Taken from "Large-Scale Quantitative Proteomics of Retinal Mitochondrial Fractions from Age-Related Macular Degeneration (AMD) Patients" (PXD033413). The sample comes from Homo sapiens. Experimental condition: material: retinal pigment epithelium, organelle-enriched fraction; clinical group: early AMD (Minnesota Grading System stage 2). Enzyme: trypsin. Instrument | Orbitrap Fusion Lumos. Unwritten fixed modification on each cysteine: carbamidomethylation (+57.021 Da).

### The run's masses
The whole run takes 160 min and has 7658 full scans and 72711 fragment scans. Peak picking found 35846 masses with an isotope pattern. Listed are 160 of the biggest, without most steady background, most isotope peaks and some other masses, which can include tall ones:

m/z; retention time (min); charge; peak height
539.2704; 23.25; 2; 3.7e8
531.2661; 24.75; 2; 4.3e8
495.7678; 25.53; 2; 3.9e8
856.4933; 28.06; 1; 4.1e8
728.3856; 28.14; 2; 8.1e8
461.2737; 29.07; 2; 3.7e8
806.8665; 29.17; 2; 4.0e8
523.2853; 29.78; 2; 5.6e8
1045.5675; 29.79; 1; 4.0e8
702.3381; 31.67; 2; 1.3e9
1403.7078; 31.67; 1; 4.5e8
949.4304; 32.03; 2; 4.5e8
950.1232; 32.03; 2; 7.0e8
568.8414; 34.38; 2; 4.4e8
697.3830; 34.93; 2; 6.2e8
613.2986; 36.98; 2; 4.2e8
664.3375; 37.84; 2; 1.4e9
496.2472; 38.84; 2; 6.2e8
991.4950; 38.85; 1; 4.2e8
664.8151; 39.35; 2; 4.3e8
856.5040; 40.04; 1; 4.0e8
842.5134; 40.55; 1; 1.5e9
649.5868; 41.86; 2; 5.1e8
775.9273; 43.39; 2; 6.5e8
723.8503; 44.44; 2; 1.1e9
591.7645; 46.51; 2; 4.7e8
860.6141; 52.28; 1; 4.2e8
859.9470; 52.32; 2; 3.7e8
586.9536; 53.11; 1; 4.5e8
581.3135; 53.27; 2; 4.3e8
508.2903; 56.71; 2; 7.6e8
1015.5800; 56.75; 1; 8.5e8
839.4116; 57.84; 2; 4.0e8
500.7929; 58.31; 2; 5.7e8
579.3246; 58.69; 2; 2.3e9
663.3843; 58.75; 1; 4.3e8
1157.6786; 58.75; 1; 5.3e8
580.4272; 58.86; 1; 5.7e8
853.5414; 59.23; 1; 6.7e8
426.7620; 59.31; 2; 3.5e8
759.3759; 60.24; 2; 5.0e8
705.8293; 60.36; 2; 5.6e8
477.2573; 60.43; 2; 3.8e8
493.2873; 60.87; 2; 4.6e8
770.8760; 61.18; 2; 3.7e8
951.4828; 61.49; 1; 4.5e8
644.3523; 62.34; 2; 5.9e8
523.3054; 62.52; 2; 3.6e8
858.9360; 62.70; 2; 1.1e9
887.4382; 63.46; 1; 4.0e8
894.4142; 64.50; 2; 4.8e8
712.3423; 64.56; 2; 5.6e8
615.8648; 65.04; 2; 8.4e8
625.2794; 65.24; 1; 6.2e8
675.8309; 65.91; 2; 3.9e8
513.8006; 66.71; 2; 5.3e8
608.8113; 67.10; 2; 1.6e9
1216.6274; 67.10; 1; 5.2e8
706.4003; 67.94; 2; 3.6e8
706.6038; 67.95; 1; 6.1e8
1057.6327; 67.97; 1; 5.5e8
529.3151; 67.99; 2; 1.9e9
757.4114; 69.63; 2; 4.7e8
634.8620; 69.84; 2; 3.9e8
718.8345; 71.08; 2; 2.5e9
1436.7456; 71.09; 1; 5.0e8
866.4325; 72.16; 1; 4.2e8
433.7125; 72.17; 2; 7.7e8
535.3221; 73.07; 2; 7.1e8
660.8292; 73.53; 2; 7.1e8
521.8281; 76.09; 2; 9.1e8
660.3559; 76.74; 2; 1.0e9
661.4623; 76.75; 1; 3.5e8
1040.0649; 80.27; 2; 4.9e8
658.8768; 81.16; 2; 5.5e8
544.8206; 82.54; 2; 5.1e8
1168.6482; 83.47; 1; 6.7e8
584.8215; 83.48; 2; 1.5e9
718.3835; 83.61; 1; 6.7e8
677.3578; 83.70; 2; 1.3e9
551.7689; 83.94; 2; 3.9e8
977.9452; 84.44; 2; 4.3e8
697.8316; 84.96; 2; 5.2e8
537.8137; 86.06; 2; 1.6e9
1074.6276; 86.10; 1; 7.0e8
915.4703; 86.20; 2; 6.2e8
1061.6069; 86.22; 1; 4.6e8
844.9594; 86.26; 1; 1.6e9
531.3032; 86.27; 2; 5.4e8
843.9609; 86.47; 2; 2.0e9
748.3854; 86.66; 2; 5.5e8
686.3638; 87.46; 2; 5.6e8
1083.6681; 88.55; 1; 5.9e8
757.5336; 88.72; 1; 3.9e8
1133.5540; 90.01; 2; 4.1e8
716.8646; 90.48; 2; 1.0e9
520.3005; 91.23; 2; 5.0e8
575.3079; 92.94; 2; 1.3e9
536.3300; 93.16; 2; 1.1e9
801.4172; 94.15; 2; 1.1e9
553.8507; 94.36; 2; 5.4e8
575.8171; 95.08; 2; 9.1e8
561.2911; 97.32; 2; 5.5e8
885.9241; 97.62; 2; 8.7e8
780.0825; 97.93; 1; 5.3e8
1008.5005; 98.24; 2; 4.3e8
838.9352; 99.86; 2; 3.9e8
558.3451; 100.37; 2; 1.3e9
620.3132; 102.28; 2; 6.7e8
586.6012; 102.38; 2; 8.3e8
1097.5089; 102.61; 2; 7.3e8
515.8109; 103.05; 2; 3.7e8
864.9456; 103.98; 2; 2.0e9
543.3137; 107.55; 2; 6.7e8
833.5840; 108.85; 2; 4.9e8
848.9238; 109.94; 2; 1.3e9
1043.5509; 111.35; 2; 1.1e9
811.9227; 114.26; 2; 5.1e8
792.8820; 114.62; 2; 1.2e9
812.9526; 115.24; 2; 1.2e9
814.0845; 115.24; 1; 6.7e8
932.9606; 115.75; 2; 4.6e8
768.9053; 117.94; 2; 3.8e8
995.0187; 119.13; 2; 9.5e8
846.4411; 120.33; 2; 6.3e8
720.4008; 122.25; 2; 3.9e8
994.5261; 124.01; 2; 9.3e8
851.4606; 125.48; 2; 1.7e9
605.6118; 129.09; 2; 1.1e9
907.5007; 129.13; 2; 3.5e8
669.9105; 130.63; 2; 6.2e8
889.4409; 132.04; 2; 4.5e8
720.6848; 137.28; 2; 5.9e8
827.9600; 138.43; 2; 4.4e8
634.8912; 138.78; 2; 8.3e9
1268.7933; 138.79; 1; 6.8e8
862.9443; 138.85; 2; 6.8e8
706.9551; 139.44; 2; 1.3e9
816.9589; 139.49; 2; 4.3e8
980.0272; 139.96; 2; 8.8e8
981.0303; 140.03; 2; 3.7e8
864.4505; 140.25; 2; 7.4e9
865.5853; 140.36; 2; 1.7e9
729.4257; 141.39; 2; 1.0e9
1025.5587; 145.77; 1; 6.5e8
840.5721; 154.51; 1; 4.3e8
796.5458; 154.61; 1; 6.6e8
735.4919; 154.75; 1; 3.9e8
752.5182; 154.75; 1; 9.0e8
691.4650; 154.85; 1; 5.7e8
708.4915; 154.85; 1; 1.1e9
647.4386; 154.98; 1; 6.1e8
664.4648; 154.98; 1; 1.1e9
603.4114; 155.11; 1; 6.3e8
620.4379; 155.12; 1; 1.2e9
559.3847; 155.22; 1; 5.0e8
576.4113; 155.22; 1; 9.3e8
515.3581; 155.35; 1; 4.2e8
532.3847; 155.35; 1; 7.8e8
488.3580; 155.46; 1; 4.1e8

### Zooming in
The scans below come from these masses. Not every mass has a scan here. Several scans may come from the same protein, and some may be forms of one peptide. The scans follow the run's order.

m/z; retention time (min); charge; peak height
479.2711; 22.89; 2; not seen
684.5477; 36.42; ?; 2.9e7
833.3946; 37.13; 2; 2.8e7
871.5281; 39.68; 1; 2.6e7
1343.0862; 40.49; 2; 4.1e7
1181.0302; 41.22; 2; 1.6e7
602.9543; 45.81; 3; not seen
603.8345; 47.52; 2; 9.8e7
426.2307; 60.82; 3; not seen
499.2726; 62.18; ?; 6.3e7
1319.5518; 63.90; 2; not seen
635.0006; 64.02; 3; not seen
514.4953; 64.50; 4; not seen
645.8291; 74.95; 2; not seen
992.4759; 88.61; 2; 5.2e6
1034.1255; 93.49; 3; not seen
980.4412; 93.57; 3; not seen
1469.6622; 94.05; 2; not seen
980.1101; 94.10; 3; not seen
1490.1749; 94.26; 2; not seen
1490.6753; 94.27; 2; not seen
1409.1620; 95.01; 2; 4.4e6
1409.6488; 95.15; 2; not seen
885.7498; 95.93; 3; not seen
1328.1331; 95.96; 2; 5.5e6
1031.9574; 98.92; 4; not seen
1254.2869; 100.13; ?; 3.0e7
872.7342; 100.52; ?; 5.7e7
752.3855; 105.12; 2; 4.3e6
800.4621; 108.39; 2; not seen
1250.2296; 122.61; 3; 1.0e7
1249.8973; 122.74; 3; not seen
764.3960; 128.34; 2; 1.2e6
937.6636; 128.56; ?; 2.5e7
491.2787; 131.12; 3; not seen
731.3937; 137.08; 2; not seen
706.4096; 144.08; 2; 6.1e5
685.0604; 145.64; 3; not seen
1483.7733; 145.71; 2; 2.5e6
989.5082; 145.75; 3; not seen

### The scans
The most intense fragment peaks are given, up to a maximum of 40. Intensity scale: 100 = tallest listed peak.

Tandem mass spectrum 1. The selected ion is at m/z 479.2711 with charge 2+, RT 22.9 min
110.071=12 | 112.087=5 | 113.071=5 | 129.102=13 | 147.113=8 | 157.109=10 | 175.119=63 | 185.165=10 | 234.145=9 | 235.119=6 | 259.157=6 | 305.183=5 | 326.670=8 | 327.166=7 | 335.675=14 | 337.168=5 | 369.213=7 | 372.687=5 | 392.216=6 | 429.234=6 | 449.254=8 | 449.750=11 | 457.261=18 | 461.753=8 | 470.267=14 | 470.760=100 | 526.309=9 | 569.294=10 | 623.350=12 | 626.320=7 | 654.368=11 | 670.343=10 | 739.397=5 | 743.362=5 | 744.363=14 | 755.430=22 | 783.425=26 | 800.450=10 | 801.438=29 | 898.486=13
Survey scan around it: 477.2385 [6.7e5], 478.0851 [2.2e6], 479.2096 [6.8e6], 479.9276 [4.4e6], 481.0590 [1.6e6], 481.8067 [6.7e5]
What it could be:
- RFQHTIR (confidence 99%)
Source protein: Retinal-specific phospholipid-transporting ATPase ABCA4 (ABCA4, P78363)
Labelled peaks: imm. H (110.071), imm. R-NH3 (112.087), y1-H2O (157.109), y1 (175.119), b5-H2O++ (326.670), b5++ (335.675), b6++ (392.216), parent-H2O++ (470.267), parent-NH3++ (470.760), y4 (526.309), b4 (569.294), y5 (654.368), b5 (670.343), a6 (755.430), b6 (783.425), y6 (801.438)

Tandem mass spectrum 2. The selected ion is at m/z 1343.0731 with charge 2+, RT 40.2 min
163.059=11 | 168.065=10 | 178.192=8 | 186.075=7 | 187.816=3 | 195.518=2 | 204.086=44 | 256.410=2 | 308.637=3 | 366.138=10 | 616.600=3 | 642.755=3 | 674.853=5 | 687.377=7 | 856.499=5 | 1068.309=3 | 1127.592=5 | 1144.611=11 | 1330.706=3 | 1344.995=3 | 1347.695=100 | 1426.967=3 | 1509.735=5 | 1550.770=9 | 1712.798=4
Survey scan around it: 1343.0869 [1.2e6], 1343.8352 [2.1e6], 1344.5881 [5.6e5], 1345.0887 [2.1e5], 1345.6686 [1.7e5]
What it could be: no confident match

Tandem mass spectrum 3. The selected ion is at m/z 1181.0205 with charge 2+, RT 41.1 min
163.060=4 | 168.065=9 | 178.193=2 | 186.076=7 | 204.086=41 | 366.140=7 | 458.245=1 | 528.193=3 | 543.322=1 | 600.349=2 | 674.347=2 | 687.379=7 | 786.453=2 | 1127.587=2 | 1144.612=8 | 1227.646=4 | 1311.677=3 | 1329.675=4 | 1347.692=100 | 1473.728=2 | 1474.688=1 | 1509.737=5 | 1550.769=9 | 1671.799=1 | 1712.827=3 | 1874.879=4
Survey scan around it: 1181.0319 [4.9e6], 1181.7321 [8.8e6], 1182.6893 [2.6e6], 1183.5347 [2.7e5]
What it could be:
- IMN[+1216.4229]VSGGPITR (confidence 90%)
Source protein: Retinal-specific phospholipid-transporting ATPase ABCA4 (ABCA4, P78363)
Labelled peaks: HexNAc-2H2O oxonium (168.065), HexNAc-H2O oxonium (186.076), HexNAc oxonium (204.086), HexHexNAc oxonium (366.140), b4 (458.245), Hex2HexNAc oxonium (528.193), y5 (543.322), y6 (600.349), Y1++ (674.347), y7 (687.379), y8 (786.453), Y0 (1144.612), Y1 (1347.692), Y2 (1550.769), Y3 (1712.827), Y4 (1874.879)

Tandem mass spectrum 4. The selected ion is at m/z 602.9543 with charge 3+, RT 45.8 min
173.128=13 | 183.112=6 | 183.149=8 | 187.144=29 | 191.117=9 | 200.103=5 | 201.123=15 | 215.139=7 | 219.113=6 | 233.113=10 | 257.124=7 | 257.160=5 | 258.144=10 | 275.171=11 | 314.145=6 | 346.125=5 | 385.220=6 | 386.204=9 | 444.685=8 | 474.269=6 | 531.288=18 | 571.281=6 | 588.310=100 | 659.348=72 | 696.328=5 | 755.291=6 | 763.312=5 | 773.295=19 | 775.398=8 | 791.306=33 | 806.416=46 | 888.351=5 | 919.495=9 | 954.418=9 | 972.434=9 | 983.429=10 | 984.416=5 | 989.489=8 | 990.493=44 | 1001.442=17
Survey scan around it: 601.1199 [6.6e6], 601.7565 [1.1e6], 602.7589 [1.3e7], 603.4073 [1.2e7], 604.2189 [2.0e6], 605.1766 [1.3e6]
What it could be:
- VTEDSDSGPLFAGGAQQK (confidence 99%)
Source protein: Retinal-specific phospholipid-transporting ATPase ABCA4 (ABCA4, P78363)
Labelled peaks: a2 (173.128), b2-H2O (183.112), int FA-CO (191.117), int AQ (200.103), b2 (201.123), int FA (219.113), int QQ (257.124), y2-H2O (257.160), y2-NH3 (258.144), y2 (275.171), int GGAQ (314.145), int TED (346.125), y3-H2O (385.220), y3-NH3 (386.204), y4 (474.269), y5 (531.288), y6-NH3 (571.281), y6 (588.310), y7 (659.348), a8 (763.312), b8-H2O (773.295), b8 (791.306), y8 (806.416), b9 (888.351), y9 (919.495), b10-H2O (983.429), b10 (1001.442)

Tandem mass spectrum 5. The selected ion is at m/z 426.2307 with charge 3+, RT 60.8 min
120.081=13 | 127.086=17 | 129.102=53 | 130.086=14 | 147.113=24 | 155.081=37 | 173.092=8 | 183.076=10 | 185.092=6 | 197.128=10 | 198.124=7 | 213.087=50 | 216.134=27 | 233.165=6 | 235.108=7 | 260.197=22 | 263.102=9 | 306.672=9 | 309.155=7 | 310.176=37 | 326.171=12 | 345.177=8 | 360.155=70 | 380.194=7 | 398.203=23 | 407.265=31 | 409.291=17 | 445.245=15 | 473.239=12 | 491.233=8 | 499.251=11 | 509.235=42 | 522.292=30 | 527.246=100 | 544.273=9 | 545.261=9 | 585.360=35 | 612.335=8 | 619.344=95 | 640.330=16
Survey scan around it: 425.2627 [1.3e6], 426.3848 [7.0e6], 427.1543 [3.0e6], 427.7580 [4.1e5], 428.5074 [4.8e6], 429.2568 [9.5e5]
What it could be:
- EASKEIPDFLK (confidence 99%)
Source protein: Retinal-specific phospholipid-transporting ATPase ABCA4 (ABCA4, P78363)
Labelled peaks: imm. F (120.081), y1-H2O (129.102), y1-NH3 (130.086), y1 (147.113), a2 (173.092), b2-H2O (183.076), int PD-CO (185.092), int SK-H2O (198.124), int PD (213.087), int SK (216.134), int DF-CO (235.108), y2 (260.197), int DF (263.102), y5++ (310.176), int IPD (326.171), int SKE (345.177), int PDF (360.155), b4-H2O (398.203), y3 (407.265), int IPDF (473.239), y4 (522.292), b5-H2O (527.246), b5 (545.261), y5 (619.344), b6-H2O (640.330)

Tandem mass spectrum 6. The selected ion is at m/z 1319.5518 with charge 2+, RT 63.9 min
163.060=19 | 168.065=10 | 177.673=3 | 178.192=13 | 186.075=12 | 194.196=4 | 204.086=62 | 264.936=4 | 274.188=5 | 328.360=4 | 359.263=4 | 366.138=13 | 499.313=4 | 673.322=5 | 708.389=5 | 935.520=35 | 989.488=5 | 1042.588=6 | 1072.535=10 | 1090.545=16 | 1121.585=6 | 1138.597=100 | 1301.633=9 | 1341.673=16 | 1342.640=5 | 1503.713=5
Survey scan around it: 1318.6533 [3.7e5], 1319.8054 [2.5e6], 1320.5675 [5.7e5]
What it could be:
- N[+1702.5813]LSDFLVK (confidence 90%)
Source protein: Retinal-specific phospholipid-transporting ATPase ABCA4 (ABCA4, P78363) (or a close relative)
Labelled peaks: HexNAc-2H2O oxonium (168.065), HexNAc-H2O oxonium (186.075), HexNAc oxonium (204.086), y3 (359.263), HexHexNAc oxonium (366.138), b6-NH3 (673.322), y6 (708.389), Y0 (935.520), Y1 (1138.597), Y2 (1341.673), Y3 (1503.713)

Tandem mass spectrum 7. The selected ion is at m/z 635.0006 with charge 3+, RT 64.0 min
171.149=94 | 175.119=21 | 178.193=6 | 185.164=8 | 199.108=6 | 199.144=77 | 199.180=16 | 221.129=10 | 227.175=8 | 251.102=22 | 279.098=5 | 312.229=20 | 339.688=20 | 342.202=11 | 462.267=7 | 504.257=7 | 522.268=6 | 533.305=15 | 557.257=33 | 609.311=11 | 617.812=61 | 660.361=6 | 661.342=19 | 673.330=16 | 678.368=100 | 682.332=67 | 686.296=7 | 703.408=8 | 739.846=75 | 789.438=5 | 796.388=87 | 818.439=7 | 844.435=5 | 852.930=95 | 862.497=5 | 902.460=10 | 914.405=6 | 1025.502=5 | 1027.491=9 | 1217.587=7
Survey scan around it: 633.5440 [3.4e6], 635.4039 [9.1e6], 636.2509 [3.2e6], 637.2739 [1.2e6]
What it could be:
- VVILDEPTSGVDPYSRR (confidence 99%)
Source protein: Retinal-specific phospholipid-transporting ATPase ABCA4 (ABCA4, P78363)
Labelled peaks: a2 (171.149), y1 (175.119), int PT (199.108), b2 (199.144), int IL-CO (199.180), int IL (227.175), int YS (251.102), b3 (312.229), y5++ (339.688), int ILD (342.202), int PYSR (504.257), int PTSGVD (557.257), y11++ (617.812), y5-H2O (660.361), y5-NH3 (661.342), y12-H2O++ (673.330), y5 (678.368), y12++ (682.332), y13++ (739.846), y14++ (796.388), y15++ (852.930), y16++ (902.460), y11-NH3 (1217.587)
Probable co-eluting peptide: LEGLGSSEADQDGLASTVR, charge 3, m/z 635.64; its peaks: y4 (462.267), y5 (533.305), y7 (703.408), y8 (818.439)

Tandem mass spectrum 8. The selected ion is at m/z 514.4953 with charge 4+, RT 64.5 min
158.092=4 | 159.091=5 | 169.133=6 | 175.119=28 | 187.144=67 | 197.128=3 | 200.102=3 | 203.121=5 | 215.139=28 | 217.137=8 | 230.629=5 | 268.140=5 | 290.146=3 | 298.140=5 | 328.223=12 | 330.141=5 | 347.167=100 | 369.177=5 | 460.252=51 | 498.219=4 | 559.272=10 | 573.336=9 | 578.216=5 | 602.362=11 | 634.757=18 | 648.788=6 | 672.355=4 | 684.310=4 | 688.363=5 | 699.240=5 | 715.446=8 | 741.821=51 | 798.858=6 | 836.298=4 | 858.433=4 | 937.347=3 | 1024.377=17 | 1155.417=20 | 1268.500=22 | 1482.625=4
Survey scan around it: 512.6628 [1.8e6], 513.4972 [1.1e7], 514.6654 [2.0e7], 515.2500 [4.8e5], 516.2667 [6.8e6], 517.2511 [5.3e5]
What it could be:
- TIIMSTHHMDEADLLGDR (confidence 99%)
Source protein: Retinal-specific phospholipid-transporting ATPase ABCA4 (ABCA4, P78363)
Labelled peaks: y1-NH3 (158.092), y1 (175.119), a2 (187.144), b2-H2O (197.128), b2 (215.139), y4++ (230.629), y2 (290.146), b3 (328.223), y3-NH3 (330.141), y3 (347.167), y4 (460.252), y5 (573.336), b11++ (648.788), b12++ (684.310), y6 (688.363), b13++ (741.821), y14++ (798.858), b13 (1482.625)

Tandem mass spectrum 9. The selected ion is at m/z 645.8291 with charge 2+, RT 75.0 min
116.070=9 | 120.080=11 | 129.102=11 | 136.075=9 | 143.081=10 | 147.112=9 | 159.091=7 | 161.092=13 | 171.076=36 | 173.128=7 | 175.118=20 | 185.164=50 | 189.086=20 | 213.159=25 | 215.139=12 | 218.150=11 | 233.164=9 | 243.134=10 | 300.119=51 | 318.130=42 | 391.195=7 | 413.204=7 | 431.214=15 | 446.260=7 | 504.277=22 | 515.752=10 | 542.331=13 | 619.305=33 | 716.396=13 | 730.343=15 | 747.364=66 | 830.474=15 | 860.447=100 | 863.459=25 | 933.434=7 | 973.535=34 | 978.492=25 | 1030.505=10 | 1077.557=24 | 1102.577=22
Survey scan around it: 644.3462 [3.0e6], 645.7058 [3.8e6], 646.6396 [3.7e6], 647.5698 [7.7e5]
What it could be:
- STEILQDLTDR (confidence 99%)
Source protein: Retinal-specific phospholipid-transporting ATPase ABCA4 (ABCA4, P78363)
Labelled peaks: a2 (161.092), b2-H2O (171.076), y1 (175.118), b2 (189.086), int LT (215.139), int EI (243.134), b3-H2O (300.119), b3 (318.130), y3 (391.195), b4-H2O (413.204), b4 (431.214), y4 (504.277), y5 (619.305), y6-NH3 (730.343), y6 (747.364), y7 (860.447), y8 (973.535), y9 (1102.577)
Probable co-eluting peptide: VIVDFSSPNIAK, charge 2, m/z 645.36; its peaks: y1 (147.112), b2 (213.159), y2 (218.150), y5 (542.331), y7 (716.396), y8 (863.459), y9 (978.492), y10 (1077.557)

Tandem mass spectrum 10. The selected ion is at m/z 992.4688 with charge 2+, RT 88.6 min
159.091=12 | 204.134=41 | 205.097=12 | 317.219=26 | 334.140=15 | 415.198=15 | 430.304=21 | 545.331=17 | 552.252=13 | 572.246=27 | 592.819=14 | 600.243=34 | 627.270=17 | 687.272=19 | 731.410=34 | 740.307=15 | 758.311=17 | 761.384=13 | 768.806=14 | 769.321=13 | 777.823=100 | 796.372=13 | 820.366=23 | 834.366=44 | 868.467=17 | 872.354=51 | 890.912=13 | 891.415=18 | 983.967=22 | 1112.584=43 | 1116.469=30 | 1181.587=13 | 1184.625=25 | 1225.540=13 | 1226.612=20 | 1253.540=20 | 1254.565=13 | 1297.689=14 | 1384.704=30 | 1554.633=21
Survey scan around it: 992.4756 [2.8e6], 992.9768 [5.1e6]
What it could be:
- FGEEHSANPFHWDLIGK (confidence 99%)
Source protein: Retinal-specific phospholipid-transporting ATPase ABCA4 (ABCA4, P78363)
Labelled peaks: imm. W (159.091), y2 (204.134), b2 (205.097), y3 (317.219), b3 (334.140), int WDL (415.198), y4 (430.304), y5 (545.331), a5 (572.246), b5 (600.243), b11++ (627.270), b6 (687.272), y6 (731.410), b7-H2O (740.307), b7 (758.311), y13++ (761.384), b13++ (777.823), b14++ (834.366), y7 (868.467), b8 (872.354), b15++ (890.912), b15++ iso1 (891.415), parent-NH3++ (983.967), y9 (1112.584), b10 (1116.469), a11 (1225.540), b11 (1253.540), y12 (1384.704), b13 (1554.633)

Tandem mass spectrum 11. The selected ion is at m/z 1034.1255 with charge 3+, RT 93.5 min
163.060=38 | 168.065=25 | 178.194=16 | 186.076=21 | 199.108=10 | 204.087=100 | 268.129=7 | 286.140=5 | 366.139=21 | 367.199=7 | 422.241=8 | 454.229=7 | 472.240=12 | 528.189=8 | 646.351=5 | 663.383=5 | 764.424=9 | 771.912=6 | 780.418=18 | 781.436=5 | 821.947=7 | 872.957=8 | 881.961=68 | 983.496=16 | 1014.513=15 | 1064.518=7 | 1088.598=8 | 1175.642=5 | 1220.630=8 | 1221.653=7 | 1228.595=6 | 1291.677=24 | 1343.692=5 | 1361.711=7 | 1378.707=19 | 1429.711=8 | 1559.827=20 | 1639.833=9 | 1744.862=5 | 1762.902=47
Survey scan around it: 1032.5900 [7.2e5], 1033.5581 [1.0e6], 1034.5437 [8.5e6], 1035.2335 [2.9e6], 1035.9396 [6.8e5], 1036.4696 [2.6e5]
What it could be:
- TPSVSPN[+1540.5285]ITQLFQK (confidence 90%)
Source protein: Retinal-specific phospholipid-transporting ATPase ABCA4 (ABCA4, P78363)
Labelled peaks: HexNAc-2H2O oxonium (168.065), HexNAc-H2O oxonium (186.076), b2 (199.108), HexNAc oxonium (204.087), b3-H2O (268.129), b3 (286.140), HexHexNAc oxonium (366.139), b4-H2O (367.199), y3 (422.241), b5-H2O (454.229), b5 (472.240), Hex2HexNAc oxonium (528.189), y5-NH3 (646.351), y5 (663.383), y6 (764.424), Y0++ (780.418), Y1++ (881.961), Y2++ (983.496), y10 (1175.642)

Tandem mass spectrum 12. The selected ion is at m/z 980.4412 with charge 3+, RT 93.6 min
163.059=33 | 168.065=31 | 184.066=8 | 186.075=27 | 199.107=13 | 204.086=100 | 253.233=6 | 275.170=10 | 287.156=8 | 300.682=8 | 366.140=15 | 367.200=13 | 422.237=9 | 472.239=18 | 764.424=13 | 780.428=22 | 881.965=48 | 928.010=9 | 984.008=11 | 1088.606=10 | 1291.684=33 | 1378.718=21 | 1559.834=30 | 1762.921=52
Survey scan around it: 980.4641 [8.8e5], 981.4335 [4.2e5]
What it could be:
- TPSVSPN[+1378.4757]ITQLFQK with an M+1 precursor (confidence 90%)
Source protein: Retinal-specific phospholipid-transporting ATPase ABCA4 (ABCA4, P78363)
Labelled peaks: HexNAc-2H2O oxonium (168.065), HexNAc-H2O oxonium (186.075), b2 (199.107), HexNAc oxonium (204.086), y2 (275.170), HexHexNAc oxonium (366.140), b4-H2O (367.200), y3 (422.237), b5 (472.239), y6 (764.424), Y0++ (780.428), Y1++ (881.965), y9 (1088.606), Y0 (1559.834), Y1 (1762.921)

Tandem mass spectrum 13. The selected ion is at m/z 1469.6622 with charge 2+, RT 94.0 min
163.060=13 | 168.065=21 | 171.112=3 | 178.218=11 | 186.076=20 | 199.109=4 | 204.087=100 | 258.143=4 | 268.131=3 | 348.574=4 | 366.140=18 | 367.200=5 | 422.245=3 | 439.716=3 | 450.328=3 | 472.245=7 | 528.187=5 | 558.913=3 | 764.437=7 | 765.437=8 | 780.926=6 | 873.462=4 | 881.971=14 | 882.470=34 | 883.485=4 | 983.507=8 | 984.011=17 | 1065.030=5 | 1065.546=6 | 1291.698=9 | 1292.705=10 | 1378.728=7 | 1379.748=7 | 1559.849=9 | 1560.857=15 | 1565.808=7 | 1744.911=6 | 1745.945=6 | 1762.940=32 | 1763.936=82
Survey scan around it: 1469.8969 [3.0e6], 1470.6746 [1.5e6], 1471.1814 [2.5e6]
What it could be:
- TPSVSPN[+1378.4757]ITQLFQK (confidence 90%)
Source protein: Retinal-specific phospholipid-transporting ATPase ABCA4 (ABCA4, P78363)
Labelled peaks: HexNAc-2H2O oxonium (168.065), a2 (171.112), HexNAc-H2O oxonium (186.076), b2 (199.109), HexNAc oxonium (204.087), a3 (258.143), b3-H2O (268.131), HexHexNAc oxonium (366.140), b4-H2O (367.200), y3 (422.245), b5 (472.245), Hex2HexNAc oxonium (528.187), y6 (764.437), Y1++ (881.971), Y2++ (983.507), Y2++ iso1 (984.011), Y0 (1559.849), Y0 iso1 (1560.857), Y1 (1762.940)

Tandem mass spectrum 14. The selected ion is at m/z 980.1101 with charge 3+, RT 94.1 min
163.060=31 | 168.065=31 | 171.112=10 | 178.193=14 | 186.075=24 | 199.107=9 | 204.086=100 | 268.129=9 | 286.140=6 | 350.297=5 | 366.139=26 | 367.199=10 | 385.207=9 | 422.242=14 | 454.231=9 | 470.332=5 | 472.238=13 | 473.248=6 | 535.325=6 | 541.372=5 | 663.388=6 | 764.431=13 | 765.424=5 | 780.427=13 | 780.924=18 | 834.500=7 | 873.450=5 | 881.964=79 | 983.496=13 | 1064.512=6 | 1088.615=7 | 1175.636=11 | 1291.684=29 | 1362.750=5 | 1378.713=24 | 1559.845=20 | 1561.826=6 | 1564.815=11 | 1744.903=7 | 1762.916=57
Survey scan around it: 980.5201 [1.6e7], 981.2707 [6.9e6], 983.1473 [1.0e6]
What it could be:
- TPSVSPN[+1378.4757]ITQLFQK (confidence 90%)
Source protein: Retinal-specific phospholipid-transporting ATPase ABCA4 (ABCA4, P78363)
Labelled peaks: HexNAc-2H2O oxonium (168.065), a2 (171.112), HexNAc-H2O oxonium (186.075), b2 (199.107), HexNAc oxonium (204.086), b3-H2O (268.129), b3 (286.140), HexHexNAc oxonium (366.139), b4-H2O (367.199), b4 (385.207), y3 (422.242), b5-H2O (454.231), b5 (472.238), y4 (535.325), y5 (663.388), y6 (764.431), Y0++ (780.427), Y0++ iso1 (780.924), Y1++ (881.964), Y2++ (983.496), Y3++ (1064.512), y9 (1088.615), y10 (1175.636), Y0 (1559.845), Y1 (1762.916)

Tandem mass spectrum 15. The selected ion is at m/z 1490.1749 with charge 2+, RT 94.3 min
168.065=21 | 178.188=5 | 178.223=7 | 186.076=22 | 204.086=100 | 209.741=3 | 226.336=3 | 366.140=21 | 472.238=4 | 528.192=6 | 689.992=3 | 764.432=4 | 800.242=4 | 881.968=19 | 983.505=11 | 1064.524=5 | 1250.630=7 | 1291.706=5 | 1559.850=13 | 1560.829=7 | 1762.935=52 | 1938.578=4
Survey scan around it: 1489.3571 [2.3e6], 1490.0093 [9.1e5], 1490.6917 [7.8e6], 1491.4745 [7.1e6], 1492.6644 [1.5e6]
What it could be: unidentified

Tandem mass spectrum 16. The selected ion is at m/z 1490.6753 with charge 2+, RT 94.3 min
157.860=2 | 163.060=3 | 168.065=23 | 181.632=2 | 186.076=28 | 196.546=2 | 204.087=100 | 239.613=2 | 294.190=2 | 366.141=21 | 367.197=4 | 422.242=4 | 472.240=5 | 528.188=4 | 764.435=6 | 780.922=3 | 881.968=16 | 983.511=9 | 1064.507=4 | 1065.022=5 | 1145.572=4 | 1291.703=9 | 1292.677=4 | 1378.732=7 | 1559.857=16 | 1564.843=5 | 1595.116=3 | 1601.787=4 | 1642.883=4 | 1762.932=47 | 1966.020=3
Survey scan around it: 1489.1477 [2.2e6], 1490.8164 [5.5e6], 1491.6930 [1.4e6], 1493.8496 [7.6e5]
What it could be:
- TPSVSPN[+1419.5022]ITQLFQK with an M+1 precursor (confidence 90%)
Source protein: Retinal-specific phospholipid-transporting ATPase ABCA4 (ABCA4, P78363)
Labelled peaks: HexNAc-2H2O oxonium (168.065), HexNAc-H2O oxonium (186.076), HexNAc oxonium (204.087), HexHexNAc oxonium (366.141), b4-H2O (367.197), y3 (422.242), b5 (472.240), Hex2HexNAc oxonium (528.188), y6 (764.435), Y1++ (881.968), Y2++ (983.511), Y4++ (1145.572), Y0 (1559.857), Y1 (1762.932), Y2 (1966.020)

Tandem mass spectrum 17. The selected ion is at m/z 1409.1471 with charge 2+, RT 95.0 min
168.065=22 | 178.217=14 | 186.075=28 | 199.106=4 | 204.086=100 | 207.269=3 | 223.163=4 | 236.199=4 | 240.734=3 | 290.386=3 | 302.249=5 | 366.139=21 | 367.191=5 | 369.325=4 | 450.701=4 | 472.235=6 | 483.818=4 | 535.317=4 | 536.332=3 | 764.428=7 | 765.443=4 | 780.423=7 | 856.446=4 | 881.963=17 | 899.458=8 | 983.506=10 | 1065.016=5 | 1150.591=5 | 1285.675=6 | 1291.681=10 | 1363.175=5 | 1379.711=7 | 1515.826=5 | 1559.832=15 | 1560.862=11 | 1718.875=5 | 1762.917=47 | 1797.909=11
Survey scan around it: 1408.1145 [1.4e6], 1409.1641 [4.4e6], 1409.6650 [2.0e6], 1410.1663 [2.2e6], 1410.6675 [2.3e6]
What it could be:
- TPSVSPN[+1257.4494]ITQLFQK (confidence 90%)
Source protein: Retinal-specific phospholipid-transporting ATPase ABCA4 (ABCA4, P78363)
Labelled peaks: HexNAc-2H2O oxonium (168.065), HexNAc-H2O oxonium (186.075), b2 (199.106), HexNAc oxonium (204.086), HexHexNAc oxonium (366.139), b4-H2O (367.191), b5 (472.235), y4 (535.317), y6 (764.428), Y0++ (780.423), Y1++ (881.963), Y2++ (983.506), b12 (1285.675), Y0 (1559.832), Y1 (1762.917)

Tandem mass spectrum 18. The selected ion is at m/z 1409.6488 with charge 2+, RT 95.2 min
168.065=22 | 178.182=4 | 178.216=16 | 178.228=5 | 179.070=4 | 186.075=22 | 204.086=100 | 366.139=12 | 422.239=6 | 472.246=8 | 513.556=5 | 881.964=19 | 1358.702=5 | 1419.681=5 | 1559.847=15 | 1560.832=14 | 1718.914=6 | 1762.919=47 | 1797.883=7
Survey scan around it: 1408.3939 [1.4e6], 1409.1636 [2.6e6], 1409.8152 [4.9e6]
What it could be: not identified

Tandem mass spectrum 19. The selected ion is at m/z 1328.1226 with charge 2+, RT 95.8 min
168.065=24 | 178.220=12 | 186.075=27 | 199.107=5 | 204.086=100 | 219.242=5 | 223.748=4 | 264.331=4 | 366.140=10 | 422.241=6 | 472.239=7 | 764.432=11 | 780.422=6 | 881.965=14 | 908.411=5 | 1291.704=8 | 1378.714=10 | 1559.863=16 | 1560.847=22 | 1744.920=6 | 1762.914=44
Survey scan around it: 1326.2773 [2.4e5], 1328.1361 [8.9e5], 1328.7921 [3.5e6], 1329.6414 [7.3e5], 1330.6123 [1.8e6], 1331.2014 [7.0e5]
What it could be:
- TPSVSPN[+1095.3966]ITQLFQK (confidence 90%)
Source protein: Retinal-specific phospholipid-transporting ATPase ABCA4 (ABCA4, P78363)
Labelled peaks: HexNAc-2H2O oxonium (168.065), HexNAc-H2O oxonium (186.075), b2 (199.107), HexNAc oxonium (204.086), HexHexNAc oxonium (366.140), y3 (422.241), b5 (472.239), y6 (764.432), Y0++ (780.422), Y1++ (881.965), Y0 (1559.863), Y1 (1762.914)

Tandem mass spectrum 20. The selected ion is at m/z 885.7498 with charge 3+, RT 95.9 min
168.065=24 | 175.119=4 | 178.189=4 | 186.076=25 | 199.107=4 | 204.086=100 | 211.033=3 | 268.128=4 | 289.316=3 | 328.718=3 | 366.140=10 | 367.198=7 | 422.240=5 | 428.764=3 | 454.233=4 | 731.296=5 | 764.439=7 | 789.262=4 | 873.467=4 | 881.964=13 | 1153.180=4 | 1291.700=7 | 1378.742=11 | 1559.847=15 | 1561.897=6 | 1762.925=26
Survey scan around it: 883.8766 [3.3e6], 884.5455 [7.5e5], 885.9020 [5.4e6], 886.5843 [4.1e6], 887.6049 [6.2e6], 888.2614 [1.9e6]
What it could be:
- TPSVSPN[+1095.3966]ITQLFQK (confidence 90%)
Source protein: Retinal-specific phospholipid-transporting ATPase ABCA4 (ABCA4, P78363)
Labelled peaks: HexNAc-2H2O oxonium (168.065), HexNAc-H2O oxonium (186.076), b2 (199.107), HexNAc oxonium (204.086), b3-H2O (268.128), HexHexNAc oxonium (366.140), b4-H2O (367.198), y3 (422.240), b5-H2O (454.233), y6 (764.439), Y1++ (881.964), Y0 (1559.847), Y1 (1762.925)

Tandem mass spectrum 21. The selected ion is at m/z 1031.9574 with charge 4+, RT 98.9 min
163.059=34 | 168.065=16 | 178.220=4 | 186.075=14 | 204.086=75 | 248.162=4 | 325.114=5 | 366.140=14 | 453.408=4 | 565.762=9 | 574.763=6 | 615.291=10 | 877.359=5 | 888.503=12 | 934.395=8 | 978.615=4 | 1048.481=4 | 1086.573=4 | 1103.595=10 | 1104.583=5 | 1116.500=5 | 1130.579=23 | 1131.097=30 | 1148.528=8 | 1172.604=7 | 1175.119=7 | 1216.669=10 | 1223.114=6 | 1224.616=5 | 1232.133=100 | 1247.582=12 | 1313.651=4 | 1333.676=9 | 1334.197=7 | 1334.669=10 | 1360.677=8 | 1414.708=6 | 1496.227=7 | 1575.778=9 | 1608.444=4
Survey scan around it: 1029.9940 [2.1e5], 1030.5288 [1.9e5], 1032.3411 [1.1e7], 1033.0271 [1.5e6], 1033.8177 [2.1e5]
What it could be:
- DRSPEEYGITVISQPLN[+1864.6342]LTK (confidence 90%)
Source protein: Retinal-specific phospholipid-transporting ATPase ABCA4 (ABCA4, P78363)
Labelled peaks: HexNAc-2H2O oxonium (168.065), HexNAc-H2O oxonium (186.075), HexNAc oxonium (204.086), y2 (248.162), HexHexNAc oxonium (366.140), b10-H2O++ (565.762), b10++ (574.763), b11-H2O++ (615.291), b7 (877.359), b8 (934.395), Y0++ (1130.579), b10 (1148.528), Y1++ (1232.133), b11 (1247.582), Y2++ (1333.676), b12 (1360.677), Y3++ (1414.708), b14 (1575.778)

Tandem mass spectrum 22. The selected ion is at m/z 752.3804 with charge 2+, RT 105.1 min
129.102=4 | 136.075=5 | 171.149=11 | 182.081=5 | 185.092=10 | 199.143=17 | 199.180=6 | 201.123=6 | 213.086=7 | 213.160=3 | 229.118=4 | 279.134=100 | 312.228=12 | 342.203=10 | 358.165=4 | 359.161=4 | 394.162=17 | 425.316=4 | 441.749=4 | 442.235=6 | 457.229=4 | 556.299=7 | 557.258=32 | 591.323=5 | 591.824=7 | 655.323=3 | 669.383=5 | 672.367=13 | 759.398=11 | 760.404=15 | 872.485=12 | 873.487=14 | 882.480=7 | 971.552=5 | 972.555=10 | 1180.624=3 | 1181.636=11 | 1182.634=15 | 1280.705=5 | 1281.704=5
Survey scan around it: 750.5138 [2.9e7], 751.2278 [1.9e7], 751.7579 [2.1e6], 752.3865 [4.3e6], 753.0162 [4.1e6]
Compared with scan 7, the neutral mass is about 399.23 Da lighter. Shared peaks include scan 7's b2 and b3. Shifted by that mass: that scan's y5 to 279.134 (y2 here).
What it could be:
- VVILDEPTSGVDPY (confidence 99%)
Source protein: Retinal-specific phospholipid-transporting ATPase ABCA4 (ABCA4, P78363)
Labelled peaks: imm. Y (136.075), a2 (171.149), y1 (182.081), int DP-CO (185.092), b2 (199.143), int LD-CO (201.123), int DP (213.086), int VI (213.160), int LD (229.118), y2 (279.134), b3 (312.228), int ILD (342.203), y3 (394.162), b4 (425.316), int PTSGVD (557.258), b6 (669.383)

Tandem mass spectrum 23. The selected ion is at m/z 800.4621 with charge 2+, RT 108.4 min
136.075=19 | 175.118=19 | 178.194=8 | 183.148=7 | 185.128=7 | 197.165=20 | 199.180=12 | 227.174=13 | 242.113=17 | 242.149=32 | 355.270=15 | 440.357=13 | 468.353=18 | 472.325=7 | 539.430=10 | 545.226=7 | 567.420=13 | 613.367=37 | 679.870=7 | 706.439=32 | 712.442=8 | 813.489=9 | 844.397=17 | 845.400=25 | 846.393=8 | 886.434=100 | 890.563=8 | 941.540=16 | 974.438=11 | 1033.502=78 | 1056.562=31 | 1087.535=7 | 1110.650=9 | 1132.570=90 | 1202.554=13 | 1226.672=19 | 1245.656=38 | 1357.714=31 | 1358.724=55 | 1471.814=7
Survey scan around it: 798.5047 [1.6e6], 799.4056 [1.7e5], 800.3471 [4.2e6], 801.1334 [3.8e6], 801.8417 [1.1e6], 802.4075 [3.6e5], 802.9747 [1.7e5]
What it could be:
- KLLIVFPHFCLGR (confidence 99%)
Source protein: Retinal-specific phospholipid-transporting ATPase ABCA4 (ABCA4, P78363)
Labelled peaks: y1 (175.118), int LL-CO (199.180), int LL (227.174), b3 (355.270), a4 (440.357), b4 (468.353), a5 (539.430), b5 (567.420), y11++ (679.870), y7 (886.434), y8 (1033.502), y9 (1132.570), y10 (1245.656), y11 (1358.724), y12 (1471.814)
Probable co-eluting peptide: IQMGIDQTVPLLDR, charge 2, m/z 799.93; its peaks: b2 (242.149), y5 (613.367), y8 (941.540), y9 (1056.562), y11 (1226.672), y12 (1357.714)

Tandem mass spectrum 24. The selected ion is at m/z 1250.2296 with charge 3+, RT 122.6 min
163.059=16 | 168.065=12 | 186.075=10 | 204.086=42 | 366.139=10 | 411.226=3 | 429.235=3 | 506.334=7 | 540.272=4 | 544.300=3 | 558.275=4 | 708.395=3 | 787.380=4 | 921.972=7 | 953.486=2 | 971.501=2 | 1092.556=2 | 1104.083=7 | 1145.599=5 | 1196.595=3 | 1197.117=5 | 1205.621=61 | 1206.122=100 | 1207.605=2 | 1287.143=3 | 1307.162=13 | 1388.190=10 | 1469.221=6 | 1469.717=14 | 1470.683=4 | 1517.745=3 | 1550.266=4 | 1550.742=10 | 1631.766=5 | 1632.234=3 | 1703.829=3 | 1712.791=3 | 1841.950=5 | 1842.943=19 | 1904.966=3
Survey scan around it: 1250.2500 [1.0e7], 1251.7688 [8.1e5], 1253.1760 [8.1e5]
What it could be:
- STEILQDLTDRN[+1540.5285]ISDFLVK with an M+1 precursor (confidence 90%)
Source protein: Retinal-specific phospholipid-transporting ATPase ABCA4 (ABCA4, P78363)
Labelled peaks: HexNAc-2H2O oxonium (168.065), HexNAc-H2O oxonium (186.075), HexNAc oxonium (204.086), HexHexNAc oxonium (366.139), y4 (506.334), b5 (544.300), y6 (708.395), b7 (787.380), Y0++ (1104.083), Y1++ (1205.621), Y1++ iso1 (1206.122), Y2++ (1307.162), Y3++ (1388.190), Y4++ (1469.221), Y4++ iso1 (1469.717), Y5++ (1550.266)

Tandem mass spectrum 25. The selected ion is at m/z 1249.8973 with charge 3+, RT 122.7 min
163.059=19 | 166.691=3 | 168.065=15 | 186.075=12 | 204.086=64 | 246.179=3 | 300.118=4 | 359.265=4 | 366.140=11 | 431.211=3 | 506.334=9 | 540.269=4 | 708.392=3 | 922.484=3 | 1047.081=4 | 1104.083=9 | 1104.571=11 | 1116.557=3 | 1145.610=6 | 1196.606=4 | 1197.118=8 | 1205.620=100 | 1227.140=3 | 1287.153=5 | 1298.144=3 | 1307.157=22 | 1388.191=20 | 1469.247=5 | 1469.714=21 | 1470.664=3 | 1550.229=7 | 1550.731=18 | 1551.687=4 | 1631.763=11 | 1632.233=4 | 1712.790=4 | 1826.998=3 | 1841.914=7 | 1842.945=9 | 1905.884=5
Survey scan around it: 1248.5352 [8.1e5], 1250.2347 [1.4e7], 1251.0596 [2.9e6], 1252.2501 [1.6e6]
What it could be:
- STEILQDLTDRN[+1540.5285]ISDFLVK (confidence 90%)
Source protein: Retinal-specific phospholipid-transporting ATPase ABCA4 (ABCA4, P78363)
Labelled peaks: HexNAc-2H2O oxonium (168.065), HexNAc-H2O oxonium (186.075), HexNAc oxonium (204.086), y2 (246.179), b3-H2O (300.118), y3 (359.265), HexHexNAc oxonium (366.140), b4 (431.211), y4 (506.334), y6 (708.392), Y0++ (1104.083), b10 (1116.557), Y1++ (1205.620), Y2++ (1307.157), Y3++ (1388.191), Y5++ (1550.229), Y5++ iso1 (1550.731)

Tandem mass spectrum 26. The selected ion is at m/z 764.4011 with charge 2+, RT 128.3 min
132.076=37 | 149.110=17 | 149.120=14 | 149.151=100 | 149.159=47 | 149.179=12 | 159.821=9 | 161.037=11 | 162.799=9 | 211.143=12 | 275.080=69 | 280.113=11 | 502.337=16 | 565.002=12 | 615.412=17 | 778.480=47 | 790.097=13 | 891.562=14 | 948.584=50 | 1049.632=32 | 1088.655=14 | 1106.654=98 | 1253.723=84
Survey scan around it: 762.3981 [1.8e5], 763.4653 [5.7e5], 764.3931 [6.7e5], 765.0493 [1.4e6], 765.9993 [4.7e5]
What it could be:
- NCFGTGLYLTLVR[+14.0157] (confidence 85%)
- none of these (confidence 15%)
Source protein: Retinal-specific phospholipid-transporting ATPase ABCA4 (ABCA4, P78363)
Labelled peaks: b2 (275.080), y4 (502.337), y5 (615.412), y6 (778.480), y7 (891.562), y8 (948.584), y9 (1049.632), y10 (1106.654), y11 (1253.723)

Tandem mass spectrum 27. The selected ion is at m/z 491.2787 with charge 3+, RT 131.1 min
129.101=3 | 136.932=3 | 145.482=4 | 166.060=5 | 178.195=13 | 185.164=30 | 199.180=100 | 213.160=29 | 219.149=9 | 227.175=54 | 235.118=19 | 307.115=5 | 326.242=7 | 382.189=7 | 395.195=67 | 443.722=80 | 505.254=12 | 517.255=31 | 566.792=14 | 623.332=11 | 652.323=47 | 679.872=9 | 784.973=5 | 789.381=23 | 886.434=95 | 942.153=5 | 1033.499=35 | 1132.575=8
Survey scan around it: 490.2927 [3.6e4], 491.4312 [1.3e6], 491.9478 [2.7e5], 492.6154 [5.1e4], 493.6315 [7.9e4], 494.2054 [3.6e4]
Compared with scan 23, the neutral mass is about 128.10 Da lighter. Recurring here: scan 23's y7, y8, y9 and y11++. Shifted by that mass: scan 23's b3 to 227.175 (b2 here).
What it could be:
- LLIVFPHFCLGR (confidence 99%)
Source protein: Retinal-specific phospholipid-transporting ATPase ABCA4 (ABCA4, P78363)
Labelled peaks: int IV-CO (185.164), a2 (199.180), int IV (213.160), b2 (227.175), int PH (235.118), int LIV (326.242), int FPH (382.189), y6++ (395.195), y7++ (443.722), y4 (505.254), y8++ (517.255), y9++ (566.792), y10++ (623.332), y5 (652.323), y11++ (679.872), y6 (789.381), y7 (886.434), y8 (1033.499), y9 (1132.575)

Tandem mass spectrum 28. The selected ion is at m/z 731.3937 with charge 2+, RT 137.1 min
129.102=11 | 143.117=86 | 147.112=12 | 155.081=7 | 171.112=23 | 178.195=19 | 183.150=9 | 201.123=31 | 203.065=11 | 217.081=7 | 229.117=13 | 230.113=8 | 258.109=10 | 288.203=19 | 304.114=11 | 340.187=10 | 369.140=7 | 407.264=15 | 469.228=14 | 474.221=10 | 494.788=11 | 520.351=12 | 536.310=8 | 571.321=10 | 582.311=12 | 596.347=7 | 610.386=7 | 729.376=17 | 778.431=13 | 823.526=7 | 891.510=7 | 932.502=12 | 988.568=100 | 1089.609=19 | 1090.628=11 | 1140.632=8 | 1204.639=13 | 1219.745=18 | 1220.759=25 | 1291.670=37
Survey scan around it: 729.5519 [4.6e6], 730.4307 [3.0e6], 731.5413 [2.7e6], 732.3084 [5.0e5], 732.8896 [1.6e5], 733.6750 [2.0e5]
What it could be:
- GISDTPLEEIFLK (confidence 99%)
Source protein: Retinal-specific phospholipid-transporting ATPase ABCA4 (ABCA4, P78363)
Labelled peaks: y1-H2O (129.102), a2 (143.117), y1 (147.112), b2 (171.112), int IS (201.123), int SD (203.065), int DT (217.081), int SDT (304.114), int PLE (340.187), y3 (407.264), int PLEE (469.228), b5 (474.221), y8++ (494.788), y4 (520.351), y9-H2O++ (536.310), int PLEEI (582.311), int PLEEIF (729.376), y6 (778.431), y7 (891.510), y8 (988.568), y9 (1089.609), y10 (1204.639), y11 (1291.670)

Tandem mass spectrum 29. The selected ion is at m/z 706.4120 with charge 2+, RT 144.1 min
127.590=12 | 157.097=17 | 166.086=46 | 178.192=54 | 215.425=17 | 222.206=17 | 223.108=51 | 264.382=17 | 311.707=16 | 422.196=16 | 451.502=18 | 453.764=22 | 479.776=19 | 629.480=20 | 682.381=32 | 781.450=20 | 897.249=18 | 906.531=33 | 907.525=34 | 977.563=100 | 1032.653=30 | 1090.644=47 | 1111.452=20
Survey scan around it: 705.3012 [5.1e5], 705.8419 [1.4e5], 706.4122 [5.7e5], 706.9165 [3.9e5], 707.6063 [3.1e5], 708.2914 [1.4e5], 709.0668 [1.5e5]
What it could be:
- LPVVPITGEALVGF (confidence 90%)
Source protein: Retinal-specific phospholipid-transporting ATPase ABCA4 (ABCA4, P78363)
Labelled peaks: int VG (157.097), y1 (166.086), y2 (223.108), b9 (906.531), b10 (977.563), b11 (1090.644)

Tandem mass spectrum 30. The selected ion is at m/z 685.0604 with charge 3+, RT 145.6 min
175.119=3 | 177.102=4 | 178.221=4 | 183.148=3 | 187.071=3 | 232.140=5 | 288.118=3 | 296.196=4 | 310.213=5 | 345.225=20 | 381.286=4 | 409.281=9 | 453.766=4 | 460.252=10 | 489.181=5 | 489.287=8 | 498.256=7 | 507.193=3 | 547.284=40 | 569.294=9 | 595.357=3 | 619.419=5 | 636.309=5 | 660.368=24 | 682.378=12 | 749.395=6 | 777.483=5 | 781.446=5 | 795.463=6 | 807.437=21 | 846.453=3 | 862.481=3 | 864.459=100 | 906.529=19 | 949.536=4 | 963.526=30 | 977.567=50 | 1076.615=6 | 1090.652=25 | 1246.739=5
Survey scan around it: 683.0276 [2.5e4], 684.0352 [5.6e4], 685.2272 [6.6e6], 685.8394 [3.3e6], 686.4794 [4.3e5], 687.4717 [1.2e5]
Against scan 29, the neutral mass is about 641.35 Da heavier. The peaks in common include that scan's b9, b10 and b11. Shifted by that mass: that scan's y1 to 807.437 (y7 here), y2 to 864.459 (y8 here).
What it could be:
- LPVVPITGEALVGFLSDLGR (confidence 99%)
Source protein: Retinal-specific phospholipid-transporting ATPase ABCA4 (ABCA4, P78363)
Labelled peaks: y1 (175.119), a2 (183.148), int GE (187.071), y2 (232.140), int TGE (288.118), int PVV (296.196), b3 (310.213), y3 (345.225), a4 (381.286), b4 (409.281), y4 (460.252), int PITGE (498.256), y5 (547.284), int PITGEA (569.294), b6 (619.419), y6 (660.368), b8 (777.483), y7 (807.437), y8-H2O (846.453), y8 (864.459), b9 (906.529), y9 (963.526), b10 (977.567), y10 (1076.615), b11 (1090.652), b13 (1246.739)

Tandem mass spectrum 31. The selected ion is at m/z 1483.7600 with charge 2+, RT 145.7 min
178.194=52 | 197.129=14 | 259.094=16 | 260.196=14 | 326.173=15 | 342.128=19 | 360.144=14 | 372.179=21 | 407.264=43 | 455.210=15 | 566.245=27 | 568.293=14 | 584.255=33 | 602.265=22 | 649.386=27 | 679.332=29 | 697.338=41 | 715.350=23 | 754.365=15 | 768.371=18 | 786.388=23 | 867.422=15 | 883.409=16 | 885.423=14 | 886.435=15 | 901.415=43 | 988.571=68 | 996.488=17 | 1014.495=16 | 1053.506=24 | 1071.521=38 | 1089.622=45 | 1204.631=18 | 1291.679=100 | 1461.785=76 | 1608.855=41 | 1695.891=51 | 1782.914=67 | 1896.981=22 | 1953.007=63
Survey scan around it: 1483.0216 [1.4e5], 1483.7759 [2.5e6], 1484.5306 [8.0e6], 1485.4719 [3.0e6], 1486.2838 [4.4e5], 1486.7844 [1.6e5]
Relative to scan 28, the neutral mass is about 1504.73 Da heavier. Recurring here: scan 28's y3, y8, y9, y10 and y11.
What it could be:
- ELEETLADLGLSSFGISDTPLEEIFLK (confidence 99%)
Source protein: Retinal-specific phospholipid-transporting ATPase ABCA4 (ABCA4, P78363)
Labelled peaks: int EE (259.094), y2 (260.196), b3 (372.179), y3 (407.264), b5-H2O (584.255), b5 (602.265), y5 (649.386), b6-H2O (697.338), b6 (715.350), b7-H2O (768.371), b7 (786.388), b8-H2O (883.409), b8 (901.415), y8 (988.571), b9-H2O (996.488), b9 (1014.495), b10-H2O (1053.506), b10 (1071.521), y9 (1089.622), y10 (1204.631), y11 (1291.679), y13 (1461.785), y14 (1608.855), y15 (1695.891), y16 (1782.914), y18 (1953.007)

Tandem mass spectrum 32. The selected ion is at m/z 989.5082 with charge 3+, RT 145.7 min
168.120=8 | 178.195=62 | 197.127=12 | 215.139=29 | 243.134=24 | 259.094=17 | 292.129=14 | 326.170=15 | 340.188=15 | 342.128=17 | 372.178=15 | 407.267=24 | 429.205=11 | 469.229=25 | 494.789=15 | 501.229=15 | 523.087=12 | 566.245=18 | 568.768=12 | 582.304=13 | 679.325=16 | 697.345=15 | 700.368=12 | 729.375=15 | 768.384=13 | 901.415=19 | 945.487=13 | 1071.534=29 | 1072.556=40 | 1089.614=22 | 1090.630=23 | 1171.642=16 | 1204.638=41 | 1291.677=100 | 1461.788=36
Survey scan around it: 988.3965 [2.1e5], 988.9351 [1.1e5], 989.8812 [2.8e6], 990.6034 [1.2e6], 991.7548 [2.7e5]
The same neutral mass as scan 31, in a different charge state and at about the same time. Shared peaks include that scan's b3, b8, b10, y3, y9, y10, y11 and y13.
What it could be:
- ELEETLADLGLSSFGISDTPLEEIFLK (confidence 90%)
Source protein: Retinal-specific phospholipid-transporting ATPase ABCA4 (ABCA4, P78363)
Labelled peaks: a2 (215.139), b2 (243.134), int EE (259.094), int SFG (292.129), int PLE (340.188), b3 (372.178), y3 (407.267), int PLEE (469.229), y8++ (494.789), b4 (501.229), b6-H2O (697.345), b7-H2O (768.384), b8 (901.415), b10 (1071.534), y9 (1089.614), y10 (1204.638), y11 (1291.677), y13 (1461.788)

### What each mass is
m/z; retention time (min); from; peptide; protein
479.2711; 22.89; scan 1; RFQHTIR; ABCA4
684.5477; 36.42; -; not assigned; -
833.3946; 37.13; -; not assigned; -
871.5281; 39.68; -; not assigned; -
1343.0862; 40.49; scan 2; not assigned; -
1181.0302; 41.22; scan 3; IMN[+1216.4229]VSGGPITR; ABCA4
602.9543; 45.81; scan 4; VTEDSDSGPLFAGGAQQK; ABCA4
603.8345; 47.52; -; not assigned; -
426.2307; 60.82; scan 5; EASKEIPDFLK; ABCA4
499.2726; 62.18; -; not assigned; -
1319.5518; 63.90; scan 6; N[+1702.5813]LSDFLVK; ABCA4 (or a close relative)
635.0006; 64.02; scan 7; VVILDEPTSGVDPYSRR; ABCA4
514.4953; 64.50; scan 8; TIIMSTHHMDEADLLGDR; ABCA4
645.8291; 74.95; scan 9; STEILQDLTDR; ABCA4
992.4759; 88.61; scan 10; FGEEHSANPFHWDLIGK; ABCA4
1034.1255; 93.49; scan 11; TPSVSPN[+1540.5285]ITQLFQK; ABCA4
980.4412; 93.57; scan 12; TPSVSPN[+1378.4757]ITQLFQK with an M+1 precursor; ABCA4
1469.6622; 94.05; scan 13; TPSVSPN[+1378.4757]ITQLFQK; ABCA4
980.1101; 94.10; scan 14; TPSVSPN[+1378.4757]ITQLFQK; ABCA4
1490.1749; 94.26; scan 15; not assigned; -
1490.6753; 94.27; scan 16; TPSVSPN[+1419.5022]ITQLFQK with an M+1 precursor; ABCA4
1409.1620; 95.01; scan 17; TPSVSPN[+1257.4494]ITQLFQK; ABCA4
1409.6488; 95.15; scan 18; not assigned; -
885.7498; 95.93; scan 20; TPSVSPN[+1095.3966]ITQLFQK; ABCA4
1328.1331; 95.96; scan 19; TPSVSPN[+1095.3966]ITQLFQK; ABCA4
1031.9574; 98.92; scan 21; DRSPEEYGITVISQPLN[+1864.6342]LTK; ABCA4
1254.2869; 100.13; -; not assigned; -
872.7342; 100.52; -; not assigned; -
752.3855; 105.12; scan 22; VVILDEPTSGVDPY; ABCA4
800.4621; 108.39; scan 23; KLLIVFPHFCLGR; ABCA4
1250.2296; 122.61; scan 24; STEILQDLTDRN[+1540.5285]ISDFLVK with an M+1 precursor; ABCA4
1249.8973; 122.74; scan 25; STEILQDLTDRN[+1540.5285]ISDFLVK; ABCA4
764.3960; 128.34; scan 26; NCFGTGLYLTLVR[+14.0157]; ABCA4
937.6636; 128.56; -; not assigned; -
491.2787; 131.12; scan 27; LLIVFPHFCLGR; ABCA4
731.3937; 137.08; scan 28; GISDTPLEEIFLK; ABCA4
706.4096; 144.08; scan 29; LPVVPITGEALVGF; ABCA4
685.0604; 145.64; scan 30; LPVVPITGEALVGFLSDLGR; ABCA4
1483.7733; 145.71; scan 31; ELEETLADLGLSSFGISDTPLEEIFLK; ABCA4
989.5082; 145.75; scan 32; ELEETLADLGLSSFGISDTPLEEIFLK; ABCA4

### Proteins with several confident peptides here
- Scans 1, 3, 4, 5, 6, 7, 8, 9, 10, 11, 12, 13, 14, 16, 17, 19, 20, 21, 22, 23, 24, 25, 26, 27, 28, 29, 30, 31 and 32: 20 peptides of Retinal-specific phospholipid-transporting ATPase ABCA4 (ABCA4, P78363). These scans cover residues 1082-1098, 1112-1129, 1149-1161, 1249-1293, 1362-1368, 1463-1476, 1518-1536, 1566-1607, 1646-1665, 1831-1843 and 1861-1877 of its 2273 residues. 1 of the peptides could also come from a close relative.